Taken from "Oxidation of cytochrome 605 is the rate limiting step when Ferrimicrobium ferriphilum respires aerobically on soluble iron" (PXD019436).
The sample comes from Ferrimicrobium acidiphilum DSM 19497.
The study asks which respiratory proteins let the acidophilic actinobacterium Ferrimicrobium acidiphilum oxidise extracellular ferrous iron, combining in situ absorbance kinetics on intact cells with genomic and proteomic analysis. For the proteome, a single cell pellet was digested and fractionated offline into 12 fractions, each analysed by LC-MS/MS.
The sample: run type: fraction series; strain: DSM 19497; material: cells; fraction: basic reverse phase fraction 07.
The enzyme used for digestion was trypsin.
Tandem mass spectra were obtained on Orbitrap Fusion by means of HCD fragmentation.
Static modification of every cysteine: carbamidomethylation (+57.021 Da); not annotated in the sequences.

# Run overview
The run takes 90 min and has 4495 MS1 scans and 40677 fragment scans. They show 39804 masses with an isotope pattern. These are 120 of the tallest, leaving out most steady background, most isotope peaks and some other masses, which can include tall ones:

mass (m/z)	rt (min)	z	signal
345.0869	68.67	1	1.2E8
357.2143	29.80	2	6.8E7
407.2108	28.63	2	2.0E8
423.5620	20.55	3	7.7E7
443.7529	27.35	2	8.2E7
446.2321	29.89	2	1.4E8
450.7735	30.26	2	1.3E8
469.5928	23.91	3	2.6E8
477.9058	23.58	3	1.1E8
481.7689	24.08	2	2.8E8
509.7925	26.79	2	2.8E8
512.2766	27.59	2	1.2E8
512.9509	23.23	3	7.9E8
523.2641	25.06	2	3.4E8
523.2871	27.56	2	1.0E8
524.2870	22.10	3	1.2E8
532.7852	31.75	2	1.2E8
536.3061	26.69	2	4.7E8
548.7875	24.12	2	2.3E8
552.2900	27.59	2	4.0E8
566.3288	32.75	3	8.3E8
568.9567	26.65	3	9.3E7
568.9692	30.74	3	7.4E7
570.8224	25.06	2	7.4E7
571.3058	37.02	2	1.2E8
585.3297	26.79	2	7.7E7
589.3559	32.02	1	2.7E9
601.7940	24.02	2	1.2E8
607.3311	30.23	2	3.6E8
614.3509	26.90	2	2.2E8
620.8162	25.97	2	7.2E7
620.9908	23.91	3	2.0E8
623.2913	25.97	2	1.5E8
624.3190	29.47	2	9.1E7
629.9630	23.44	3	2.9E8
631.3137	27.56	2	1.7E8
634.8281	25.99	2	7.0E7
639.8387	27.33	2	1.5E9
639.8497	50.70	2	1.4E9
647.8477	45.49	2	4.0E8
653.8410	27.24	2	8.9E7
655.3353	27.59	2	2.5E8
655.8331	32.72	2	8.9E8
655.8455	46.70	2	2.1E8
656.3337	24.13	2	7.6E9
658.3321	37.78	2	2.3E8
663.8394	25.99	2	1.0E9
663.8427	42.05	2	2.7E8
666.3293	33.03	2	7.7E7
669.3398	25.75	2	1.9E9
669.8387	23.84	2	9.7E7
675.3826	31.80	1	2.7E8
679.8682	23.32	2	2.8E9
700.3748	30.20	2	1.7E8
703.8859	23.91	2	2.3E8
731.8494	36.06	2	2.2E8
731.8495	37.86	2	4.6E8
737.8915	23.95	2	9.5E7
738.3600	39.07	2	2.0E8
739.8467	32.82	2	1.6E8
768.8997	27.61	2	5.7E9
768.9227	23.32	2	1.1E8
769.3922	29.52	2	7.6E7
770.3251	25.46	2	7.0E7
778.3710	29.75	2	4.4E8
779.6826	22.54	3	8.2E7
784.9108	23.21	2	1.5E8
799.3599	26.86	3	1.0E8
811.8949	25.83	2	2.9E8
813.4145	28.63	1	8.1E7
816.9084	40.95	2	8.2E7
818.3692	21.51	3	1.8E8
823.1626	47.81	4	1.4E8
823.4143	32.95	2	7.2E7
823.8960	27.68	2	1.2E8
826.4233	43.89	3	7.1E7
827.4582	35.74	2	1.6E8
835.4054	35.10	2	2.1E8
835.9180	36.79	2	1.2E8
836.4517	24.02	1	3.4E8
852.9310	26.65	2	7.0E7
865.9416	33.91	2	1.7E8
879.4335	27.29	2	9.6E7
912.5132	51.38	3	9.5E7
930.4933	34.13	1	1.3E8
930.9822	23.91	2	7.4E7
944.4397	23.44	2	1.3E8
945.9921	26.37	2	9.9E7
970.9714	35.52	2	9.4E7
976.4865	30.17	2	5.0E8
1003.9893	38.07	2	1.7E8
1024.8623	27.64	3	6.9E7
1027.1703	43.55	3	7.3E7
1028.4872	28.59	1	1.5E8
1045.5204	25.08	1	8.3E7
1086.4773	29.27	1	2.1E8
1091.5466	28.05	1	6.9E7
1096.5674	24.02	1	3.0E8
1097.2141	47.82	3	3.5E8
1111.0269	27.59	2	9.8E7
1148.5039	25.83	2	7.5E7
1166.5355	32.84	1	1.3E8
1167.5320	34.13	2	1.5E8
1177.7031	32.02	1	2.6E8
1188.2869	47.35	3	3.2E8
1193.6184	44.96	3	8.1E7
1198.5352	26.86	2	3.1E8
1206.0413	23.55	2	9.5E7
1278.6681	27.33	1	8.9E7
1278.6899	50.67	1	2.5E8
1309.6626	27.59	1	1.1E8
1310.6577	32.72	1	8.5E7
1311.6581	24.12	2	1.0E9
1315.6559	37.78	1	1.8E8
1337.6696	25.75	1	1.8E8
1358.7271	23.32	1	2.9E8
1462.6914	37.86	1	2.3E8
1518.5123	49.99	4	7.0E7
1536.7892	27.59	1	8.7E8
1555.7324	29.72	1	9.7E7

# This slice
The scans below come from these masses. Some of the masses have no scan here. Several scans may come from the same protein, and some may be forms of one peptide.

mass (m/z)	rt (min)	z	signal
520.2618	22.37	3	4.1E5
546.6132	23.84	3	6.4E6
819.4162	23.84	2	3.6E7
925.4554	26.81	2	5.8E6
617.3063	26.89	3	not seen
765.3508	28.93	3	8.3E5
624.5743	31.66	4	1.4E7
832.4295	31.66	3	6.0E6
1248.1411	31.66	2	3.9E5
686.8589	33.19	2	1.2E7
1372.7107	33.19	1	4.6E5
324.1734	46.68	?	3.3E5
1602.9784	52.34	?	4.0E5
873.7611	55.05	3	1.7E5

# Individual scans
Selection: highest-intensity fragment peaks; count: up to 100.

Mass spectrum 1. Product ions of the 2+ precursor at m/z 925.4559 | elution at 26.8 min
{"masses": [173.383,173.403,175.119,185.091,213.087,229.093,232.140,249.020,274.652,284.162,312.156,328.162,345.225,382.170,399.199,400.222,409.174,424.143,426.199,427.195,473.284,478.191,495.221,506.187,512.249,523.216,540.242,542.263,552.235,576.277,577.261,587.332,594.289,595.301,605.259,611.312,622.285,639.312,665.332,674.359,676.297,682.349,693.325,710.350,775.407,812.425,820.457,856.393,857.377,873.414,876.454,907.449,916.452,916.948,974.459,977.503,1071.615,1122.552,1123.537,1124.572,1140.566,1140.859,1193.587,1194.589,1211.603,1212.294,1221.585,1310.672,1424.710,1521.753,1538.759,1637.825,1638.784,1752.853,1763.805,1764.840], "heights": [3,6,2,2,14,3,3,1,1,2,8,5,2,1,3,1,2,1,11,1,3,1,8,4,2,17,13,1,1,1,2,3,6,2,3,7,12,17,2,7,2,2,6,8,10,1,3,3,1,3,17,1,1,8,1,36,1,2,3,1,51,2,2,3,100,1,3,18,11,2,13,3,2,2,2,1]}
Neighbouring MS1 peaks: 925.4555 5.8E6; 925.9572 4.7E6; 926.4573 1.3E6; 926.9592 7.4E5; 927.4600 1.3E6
What each peak is: y(1)+ +R (175.119), y(2)+ +G (232.140), y(3)+ +L (345.225), y(4)+ +Q (473.284), y(5)+ +N (587.332), y(6)+ +S (674.359), y(7)+ +T (775.407), y(8)+ +T (876.454), y(9)+ +T (977.503), y(10)+ +Y (1140.566), y(11)+ +A (1211.603), y(12)+ +V (1310.672), y(13)+ +N (1424.710), y(14)+ +N (1538.759), y(15)+ +V (1637.825), y(16)+ +D (1752.853), b(2)+ +PD (213.087), b(3)+ +V (312.156), b(4)+ +N (426.199), b(5)+ +N (540.242), b(6)+ +V (639.312), b(7)+ +A (710.350), b(8)+ +Y (873.414), b(9)+ +T (974.459), y(10)-H2O+ (1122.552), y(10)-NH3+ (1123.537), y(11)-H2O+ (1193.587), b(4)-NH3+ (409.174), b(5)-NH3+ (523.216), b(6)-NH3+ (622.285), b(7)-NH3+ (693.325), b(8)-NH3+ (856.393), a(2)+ (185.091), a(3)+ (284.162), a(5)+ (512.249), a(6)+ (611.312), a(7)+ (682.349), prec-H2O++ (916.452), prec-NH3++ (916.948), int(NN) (229.093), int(VNN) (328.162), int(NNVA) (399.199), y(11)-H2O+ isotope (1194.589)
Peptide call: PDVNNVAYTTTSNQLGR
Reliability: 0.99
Source protein: cytochrome-c oxidase (ctaC2, A0A0D8FR91)

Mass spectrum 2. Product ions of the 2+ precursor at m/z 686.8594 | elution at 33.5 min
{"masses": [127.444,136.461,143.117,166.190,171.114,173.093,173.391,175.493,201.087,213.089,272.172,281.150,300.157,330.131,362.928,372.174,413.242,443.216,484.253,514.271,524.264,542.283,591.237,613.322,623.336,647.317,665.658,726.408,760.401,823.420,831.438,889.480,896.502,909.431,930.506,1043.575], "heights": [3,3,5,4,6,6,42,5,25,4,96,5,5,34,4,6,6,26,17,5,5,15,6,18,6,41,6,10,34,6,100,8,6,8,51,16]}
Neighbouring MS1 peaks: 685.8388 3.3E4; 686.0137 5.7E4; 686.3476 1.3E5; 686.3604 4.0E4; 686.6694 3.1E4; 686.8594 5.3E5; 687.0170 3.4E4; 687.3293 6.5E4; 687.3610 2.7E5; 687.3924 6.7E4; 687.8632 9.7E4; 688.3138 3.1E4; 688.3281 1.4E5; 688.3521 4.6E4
What each peak is: y(2)+ +PR (272.172), y(4)+ +PD (484.253), y(5)+ +Y (647.317), y(6)+ +L (760.401), y(7)+ +A (831.438), y(8)+ +V (930.506), b(2)+ +AE (201.087), b(3)+ +E (330.131), b(4)+ +L (443.216), b(5)+ +V (542.283), b(6)+ +A (613.322), b(7)+ +L (726.408), a(2)+ (173.093), int(VA-CO) (143.117), int(VA) (171.114), int(PD) (213.089), int(ELVA) (413.242)
Peptide call: AEELVALYPDPR
Reliability: 0.99
Source protein: NADH-quinone oxidoreductase subunit E (nuoE, A0A0D8FWK8)

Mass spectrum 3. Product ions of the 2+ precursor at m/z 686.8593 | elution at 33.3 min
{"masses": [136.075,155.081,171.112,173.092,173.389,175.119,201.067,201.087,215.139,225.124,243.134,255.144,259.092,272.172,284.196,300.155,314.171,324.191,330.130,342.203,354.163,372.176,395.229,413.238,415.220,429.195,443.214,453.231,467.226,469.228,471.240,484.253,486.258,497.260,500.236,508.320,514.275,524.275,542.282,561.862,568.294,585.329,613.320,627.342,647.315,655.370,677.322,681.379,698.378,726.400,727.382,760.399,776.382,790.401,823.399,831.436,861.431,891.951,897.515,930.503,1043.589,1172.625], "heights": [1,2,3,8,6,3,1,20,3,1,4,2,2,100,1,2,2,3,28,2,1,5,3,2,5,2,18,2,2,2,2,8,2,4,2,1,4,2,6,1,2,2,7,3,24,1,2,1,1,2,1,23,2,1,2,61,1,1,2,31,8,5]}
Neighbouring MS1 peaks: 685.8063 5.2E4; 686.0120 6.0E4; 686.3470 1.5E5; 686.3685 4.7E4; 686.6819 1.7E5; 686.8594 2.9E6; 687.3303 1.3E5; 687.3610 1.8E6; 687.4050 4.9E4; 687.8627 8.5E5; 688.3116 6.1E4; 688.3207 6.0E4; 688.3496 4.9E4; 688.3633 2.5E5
Same precursor as scan 2 and at about the same time. Shared peaks include that scan's b(6)+, b(7)+, y(2)+, y(4)+, y(5)+, y(6)+, y(7)+ and y(8)+.
What each peak is: y(1)+ +R (175.119), y(2)+ +P (272.172), y(4)+ +PD (484.253), y(5)+ +Y (647.315), y(6)+ +L (760.399), y(7)+ +A (831.436), y(8)+ +V (930.503), y(9)+ +L (1043.589), y(10)+ +E (1172.625), b(2)+ +AE (201.087), b(3)+ +E (330.130), b(4)+ +L (443.214), b(5)+ +V (542.282), b(6)+ +A (613.320), b(7)+ +L (726.400), y(2)-NH3+ (255.144), y(4)-NH3+ (467.226), b(5)-H2O+ (524.275), a(2)+ (173.092), a(4)+ (415.220), a(6)+ (585.329), int(VA) (171.112), int(EL-CO) (215.139), int(EL-H2O) (225.124), int(EL) (243.134), int(EE) (259.092), int(LVA) (284.196), int(ELV-H2O) (324.191), int(ELV) (342.203), int(EEL-H2O) (354.163), int(EEL) (372.176), int(ELVA) (413.238), immonium Y (136.075)
Peptide call: AEELVALYPDPR
Reliability: 0.99
Source protein: NADH-quinone oxidoreductase subunit E (nuoE, A0A0D8FWK8)

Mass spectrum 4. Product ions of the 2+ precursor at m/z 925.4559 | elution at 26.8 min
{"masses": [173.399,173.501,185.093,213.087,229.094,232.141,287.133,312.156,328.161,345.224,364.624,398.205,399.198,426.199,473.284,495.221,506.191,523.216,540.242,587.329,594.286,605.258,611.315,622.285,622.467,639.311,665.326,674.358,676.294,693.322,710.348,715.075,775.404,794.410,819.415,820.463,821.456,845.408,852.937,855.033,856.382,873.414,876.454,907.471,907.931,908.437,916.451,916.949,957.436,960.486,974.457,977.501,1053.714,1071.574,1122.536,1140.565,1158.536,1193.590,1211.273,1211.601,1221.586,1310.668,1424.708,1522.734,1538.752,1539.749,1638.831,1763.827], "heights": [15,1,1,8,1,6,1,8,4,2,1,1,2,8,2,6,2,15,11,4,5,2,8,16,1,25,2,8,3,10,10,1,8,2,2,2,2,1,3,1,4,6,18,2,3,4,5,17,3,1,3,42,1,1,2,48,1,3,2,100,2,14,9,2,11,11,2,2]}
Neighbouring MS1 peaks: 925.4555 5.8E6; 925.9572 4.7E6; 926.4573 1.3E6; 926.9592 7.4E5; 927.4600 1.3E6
Same precursor as scan 1 and at about the same time. Recurring here: scan 1's y(7)+, y(8)+, y(9)+, y(10)+, y(11)+, y(12)+, y(13)+ and y(14)+.
What each peak is: y(2)+ +GR (232.141), y(3)+ +L (345.224), y(4)+ +Q (473.284), y(5)+ +N (587.329), y(6)+ +S (674.358), y(7)+ +T (775.404), y(8)+ +T (876.454), y(9)+ +T (977.501), y(10)+ +Y (1140.565), y(11)+ +A (1211.601), y(12)+ +V (1310.668), y(13)+ +N (1424.708), y(14)+ +N (1538.752), y(15)++ +V (819.415), b(2)+ +PD (213.087), b(3)+ +V (312.156), b(4)+ +N (426.199), b(5)+ +N (540.242), b(6)+ +V (639.311), b(7)+ +A (710.348), b(8)+ +Y (873.414), b(9)+ +T (974.457), y(11)-H2O+ (1193.590), b(5)-NH3+ (523.216), b(6)-NH3+ (622.285), b(7)-NH3+ (693.322), b(8)-NH3+ (856.382), b(9)-NH3+ (957.436), b(11)-H2O+ (1158.536), a(2)+ (185.093), a(4)+ (398.205), a(6)+ (611.315), prec-H2O++ (916.451), prec-NH3++ (916.949), int(NN) (229.094), int(VNN) (328.161), int(NNVA) (399.198), y(14)+ isotope (1539.749)
Peptide call: PDVNNVAYTTTSNQLGR
Reliability: 0.99
Source protein: cytochrome-c oxidase (ctaC2, A0A0D8FR91)

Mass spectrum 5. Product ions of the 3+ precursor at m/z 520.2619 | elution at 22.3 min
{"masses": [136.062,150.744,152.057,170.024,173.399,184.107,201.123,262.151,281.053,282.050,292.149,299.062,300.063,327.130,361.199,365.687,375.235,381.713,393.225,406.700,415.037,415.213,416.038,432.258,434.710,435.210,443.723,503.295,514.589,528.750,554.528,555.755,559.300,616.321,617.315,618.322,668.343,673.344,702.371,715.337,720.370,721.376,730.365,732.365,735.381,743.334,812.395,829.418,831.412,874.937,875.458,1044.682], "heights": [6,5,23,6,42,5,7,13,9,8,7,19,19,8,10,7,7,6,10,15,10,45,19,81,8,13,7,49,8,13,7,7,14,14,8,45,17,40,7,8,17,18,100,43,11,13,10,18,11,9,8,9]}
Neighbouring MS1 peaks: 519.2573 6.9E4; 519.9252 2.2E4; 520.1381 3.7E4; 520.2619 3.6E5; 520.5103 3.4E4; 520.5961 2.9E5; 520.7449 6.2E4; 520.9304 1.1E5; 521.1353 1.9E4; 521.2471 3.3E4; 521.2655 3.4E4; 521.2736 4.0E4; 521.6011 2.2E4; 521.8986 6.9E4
What each peak is: y(2)+ +SR (262.151), y(3)+ +L (375.235), y(4)+ +G (432.258), y(5)+ +A (503.295), y(6)+ +D (618.322), y(7)+ +N (732.365), y(8)+ +P (829.418), y(8)++ (415.213), y(9)++ +G (443.723), b(3)+ +GRF (361.199), b(5)+ +PT (559.300), b(6)+ +G (616.321), b(7)+ +G (673.344), b(8)+ +G (730.365), b(8)++ (365.687), b(11)++ +PND (528.750), y(7)-NH3+ (715.337), y(8)-NH3+ (812.395), y(8)-NH3++ (406.700), y(9)-NH3++ (435.210), b(12)-NH3++ (555.755), a(8)+ (702.371), prec-NH3+++ (514.589), int(LS) (201.123), int(PND) (327.130)
Peptide call: GRFPTGGGPNDAGLSR
Reliability: 0.99
Source protein: L-glyceraldehyde 3-phosphate reductase (gpr4, A0A0D8FRD9)

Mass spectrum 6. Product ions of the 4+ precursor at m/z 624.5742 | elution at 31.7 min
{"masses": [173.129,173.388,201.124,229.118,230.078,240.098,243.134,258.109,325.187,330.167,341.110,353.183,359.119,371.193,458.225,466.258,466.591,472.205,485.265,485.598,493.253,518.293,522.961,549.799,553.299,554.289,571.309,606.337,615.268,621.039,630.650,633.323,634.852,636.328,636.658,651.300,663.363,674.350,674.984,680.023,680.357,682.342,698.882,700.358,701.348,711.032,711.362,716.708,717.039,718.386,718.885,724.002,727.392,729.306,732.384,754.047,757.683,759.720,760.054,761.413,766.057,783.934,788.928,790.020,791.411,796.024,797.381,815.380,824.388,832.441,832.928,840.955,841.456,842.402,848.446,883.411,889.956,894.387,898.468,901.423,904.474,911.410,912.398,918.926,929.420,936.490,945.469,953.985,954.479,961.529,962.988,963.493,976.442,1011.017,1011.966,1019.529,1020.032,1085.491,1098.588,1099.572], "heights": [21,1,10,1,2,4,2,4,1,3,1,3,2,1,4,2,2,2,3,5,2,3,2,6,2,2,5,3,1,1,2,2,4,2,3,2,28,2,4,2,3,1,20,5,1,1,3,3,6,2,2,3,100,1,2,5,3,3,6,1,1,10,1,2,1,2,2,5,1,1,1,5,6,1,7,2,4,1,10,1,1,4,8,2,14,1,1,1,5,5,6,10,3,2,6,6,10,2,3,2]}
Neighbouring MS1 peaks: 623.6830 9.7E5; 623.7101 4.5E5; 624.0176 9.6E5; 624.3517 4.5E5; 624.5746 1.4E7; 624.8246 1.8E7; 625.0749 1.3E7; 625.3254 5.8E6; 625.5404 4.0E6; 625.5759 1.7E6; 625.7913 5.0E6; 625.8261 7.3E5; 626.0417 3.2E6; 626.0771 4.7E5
What each peak is: y(4)+ (518.293), y(5)+ +D (633.323), y(6)+ +K (761.413), y(7)+ +S (848.446), y(8)+ +L (961.529), y(9)+ +H (1098.588), y(9)++ (549.799), y(10)++ +L (606.337), y(11)++ +G (634.852), y(12)++ +G (663.363), y(13)++ +A (698.882), y(13)+++ (466.258), y(14)++ +G (727.392), y(14)+++ (485.265), y(15)++ +L (783.934), y(15)+++ (522.961), y(16)++ +N (840.955), y(17)++ +D (898.468), y(18)++ +E (962.988), y(19)++ +L (1019.529), y(19)+++ (680.023), b(2)+ +TV (201.124), b(3)+ +E (330.167), b(4)+ +Q (458.225), b(5)+ +L (571.309), b(6)+ +E (700.358), b(7)+ +D (815.380), b(8)+ +N (929.420), y(14)-H2O++ (718.386), y(14)-NH3++ (718.885), y(16)-NH3++ (832.441), y(17)-NH3++ (889.956), y(18)-H2O++ (953.985), y(18)-NH3++ (954.479), y(19)-NH3++ (1011.017), b(5)-H2O+ (553.299), b(5)-NH3+ (554.289), b(6)-H2O+ (682.342), b(8)-H2O+ (911.410), b(8)-NH3+ (912.398), a(2)+ (173.129), a(8)+ (901.423), int(VE) (229.118), int(DN) (230.078), int(EQ-H2O) (240.098), int(LE) (243.134), int(EQ) (258.109), int(EDN-H2O) (341.110), int(EQL-H2O) (353.183), int(EDN) (359.119), int(EQL) (371.193), int(LEDN) (472.205), y(13)+++ isotope (466.591), y(14)+++ isotope (485.598), y(19)+++ isotope (680.357), y(16)++ isotope (841.456), y(18)++ isotope (963.493), y(19)++ isotope (1020.032)
Peptide call: TVEQLEDNLGAGGLHLSKDETIR
Reliability: 0.99
Source protein: L-glyceraldehyde 3-phosphate reductase (gpr4, A0A0D8FRD9)

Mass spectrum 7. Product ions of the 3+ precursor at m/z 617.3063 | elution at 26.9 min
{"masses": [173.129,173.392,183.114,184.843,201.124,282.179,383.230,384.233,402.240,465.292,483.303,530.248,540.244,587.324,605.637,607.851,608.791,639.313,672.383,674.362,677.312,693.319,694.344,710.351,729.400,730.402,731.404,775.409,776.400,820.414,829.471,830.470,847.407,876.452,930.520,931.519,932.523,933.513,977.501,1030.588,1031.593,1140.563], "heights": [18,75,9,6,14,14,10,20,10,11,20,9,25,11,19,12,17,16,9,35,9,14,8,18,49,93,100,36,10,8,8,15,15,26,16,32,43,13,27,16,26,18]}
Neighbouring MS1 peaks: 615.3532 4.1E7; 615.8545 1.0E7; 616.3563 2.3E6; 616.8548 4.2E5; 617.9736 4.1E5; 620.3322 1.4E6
Same neutral mass as scan 1, in a different charge state and at about the same time. Recurring here: that scan's b(6)+, b(7)+, y(5)+, y(6)+, y(7)+, y(8)+, y(9)+ and y(10)+.
What each peak is: y(5)+ (587.324), y(6)+ +S (674.362), y(7)+ +T (775.409), y(8)+ +T (876.452), y(9)+ +T (977.501), y(10)+ +Y (1140.563), b(5)+ (540.244), b(6)+ +V (639.313), b(7)+ +A (710.351), b(7)-NH3+ (693.319)
Peptide call: PDVNNVAYTTTSNQLGR
Reliability: 0.99
Source protein: cytochrome-c oxidase (ctaC2, A0A0D8FR91)

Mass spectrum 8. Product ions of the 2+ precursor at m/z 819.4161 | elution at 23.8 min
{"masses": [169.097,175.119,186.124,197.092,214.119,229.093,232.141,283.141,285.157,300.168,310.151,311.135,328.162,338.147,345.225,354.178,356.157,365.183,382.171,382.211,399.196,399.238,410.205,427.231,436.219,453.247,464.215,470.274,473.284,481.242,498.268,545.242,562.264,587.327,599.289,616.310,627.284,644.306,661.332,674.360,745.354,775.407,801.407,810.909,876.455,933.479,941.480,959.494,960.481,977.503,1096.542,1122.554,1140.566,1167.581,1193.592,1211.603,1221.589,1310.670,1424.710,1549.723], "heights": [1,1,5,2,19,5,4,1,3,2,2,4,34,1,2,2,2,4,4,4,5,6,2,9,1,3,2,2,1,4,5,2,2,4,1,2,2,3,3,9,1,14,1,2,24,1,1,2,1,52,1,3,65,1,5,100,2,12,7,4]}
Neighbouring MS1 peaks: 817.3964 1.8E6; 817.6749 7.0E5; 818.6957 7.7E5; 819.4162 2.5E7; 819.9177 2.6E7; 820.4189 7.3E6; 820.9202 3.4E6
Compared with scan 7, the neutral mass is about 212.08 Da lighter. Recurring here: that scan's y(5)+, y(6)+, y(7)+, y(8)+, y(9)+ and y(10)+. Shifted by that mass: that scan's b(5)+ to 328.162 (b(3)+ here), b(6)+ to 427.231 (b(4)+ here), b(7)+ to 498.268 (b(5)+ here).
What each peak is: y(1)+ +R (175.119), y(2)+ +G (232.141), y(3)+ +L (345.225), y(4)+ +Q (473.284), y(5)+ +N (587.327), y(6)+ +S (674.360), y(7)+ +T (775.407), y(8)+ +T (876.455), y(9)+ +T (977.503), y(10)+ +Y (1140.566), y(11)+ +A (1211.603), y(12)+ +V (1310.670), y(13)+ +N (1424.710), b(2)+ +VN (214.119), b(3)+ +N (328.162), b(4)+ +V (427.231), b(5)+ +A (498.268), b(6)+ +Y (661.332), y(9)-H2O+ (959.494), y(9)-NH3+ (960.481), y(10)-H2O+ (1122.554), y(11)-H2O+ (1193.592), b(2)-NH3+ (197.092), b(3)-H2O+ (310.151), b(3)-NH3+ (311.135), b(4)-NH3+ (410.205), b(5)-NH3+ (481.242), b(6)-NH3+ (644.306), b(7)-NH3+ (745.354), a(2)+ (186.124), a(3)+ (300.168), a(4)+ (399.238), a(5)+ (470.274), prec-NH3++ (810.909), int(NN) (229.093), int(NVA) (285.157)
Peptide call: VNNVAYTTTSNQLGR
Reliability: 0.98
Source protein: cytochrome-c oxidase (ctaC2, A0A0D8FR91)

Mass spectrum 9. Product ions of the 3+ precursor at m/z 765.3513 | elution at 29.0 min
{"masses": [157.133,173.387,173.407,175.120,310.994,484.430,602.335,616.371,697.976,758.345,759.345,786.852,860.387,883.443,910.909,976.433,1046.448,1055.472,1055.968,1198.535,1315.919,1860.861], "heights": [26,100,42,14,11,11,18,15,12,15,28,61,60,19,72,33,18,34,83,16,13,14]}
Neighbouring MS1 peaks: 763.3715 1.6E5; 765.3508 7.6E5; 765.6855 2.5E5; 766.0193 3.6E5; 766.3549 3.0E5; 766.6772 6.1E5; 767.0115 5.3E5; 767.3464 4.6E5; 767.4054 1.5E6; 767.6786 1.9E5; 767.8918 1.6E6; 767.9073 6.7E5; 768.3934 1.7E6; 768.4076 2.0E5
What each peak is: y(1)+ +R (175.120), y(5)+ (602.335), y(8)+ +GSH (883.443), y(14)++ (758.345), y(15)++ +G (786.852), y(16)++ +F (860.387), y(17)++ +T (910.909), y(18)++ +M (976.433), y(20)++ +GT (1055.472), a(2)+ (157.133), prec-H2O+++ (759.345), y(20)++ isotope (1055.968)
Peptide call: ALGTMTFGSETDEAGSHAQLDR
Reliability: 0.90
Source protein: L-glyceraldehyde 3-phosphate reductase (gpr4, A0A0D8FRD9)

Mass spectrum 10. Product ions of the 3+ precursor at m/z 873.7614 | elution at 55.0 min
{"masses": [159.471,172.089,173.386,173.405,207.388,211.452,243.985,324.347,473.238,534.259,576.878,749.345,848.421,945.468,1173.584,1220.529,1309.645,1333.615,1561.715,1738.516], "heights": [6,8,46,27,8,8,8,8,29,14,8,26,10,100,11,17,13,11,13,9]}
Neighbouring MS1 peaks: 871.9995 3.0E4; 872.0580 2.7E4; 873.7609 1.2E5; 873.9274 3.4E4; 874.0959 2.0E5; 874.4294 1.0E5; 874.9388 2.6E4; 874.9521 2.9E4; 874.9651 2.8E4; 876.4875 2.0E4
What each peak is: y(7)+ (749.345), y(8)+ +V (848.421), y(9)+ +P (945.468), y(9)++ (473.238), y(11)+ +DL (1173.584), b(5)+ (534.259), b(11)+ (1220.529), b(12)+ +I (1333.615), b(14)+ +LD (1561.715)
Peptide call: GAYELLEDAEEILDLPVGATTQ[Deamidated]DR
Reliability: 0.80
Lower-ranked matches: other, probability 0.20
Source protein: NADH-quinone oxidoreductase subunit E (nuoE, A0A0D8FWK8), if the peptide is right

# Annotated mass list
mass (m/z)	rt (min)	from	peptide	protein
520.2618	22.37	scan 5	GRFPTGGGPNDAGLSR	gpr4
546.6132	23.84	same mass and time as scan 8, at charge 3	VNNVAYTTTSNQLGR	ctaC2
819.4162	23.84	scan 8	VNNVAYTTTSNQLGR	ctaC2
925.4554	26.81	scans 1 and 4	PDVNNVAYTTTSNQLGR	ctaC2
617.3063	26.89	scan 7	PDVNNVAYTTTSNQLGR	ctaC2
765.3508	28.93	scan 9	ALGTMTFGSETDEAGSHAQLDR	gpr4
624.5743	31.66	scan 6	TVEQLEDNLGAGGLHLSKDETIR	gpr4
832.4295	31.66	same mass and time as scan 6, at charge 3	TVEQLEDNLGAGGLHLSKDETIR	gpr4
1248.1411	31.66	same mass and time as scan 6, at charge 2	TVEQLEDNLGAGGLHLSKDETIR	gpr4
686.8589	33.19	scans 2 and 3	AEELVALYPDPR	nuoE
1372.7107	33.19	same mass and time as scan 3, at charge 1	AEELVALYPDPR	nuoE
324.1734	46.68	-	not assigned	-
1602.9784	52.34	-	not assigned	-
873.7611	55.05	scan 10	GAYELLEDAEEILDLPVGATTQ[Deamidated]DR (uncertain)	nuoE, if the peptide is right

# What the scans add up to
- Scans 1, 4, 7 and 8: 2 peptides of cytochrome-c oxidase (ctaC2, A0A0D8FR91). These scans cover residues 212-228 of its 305 residues.
- Scans 5, 6 and 9: 3 peptides of L-glyceraldehyde 3-phosphate reductase (gpr4, A0A0D8FRD9). These scans cover residues 18-39, 84-99 and 293-315 of its 345 residues.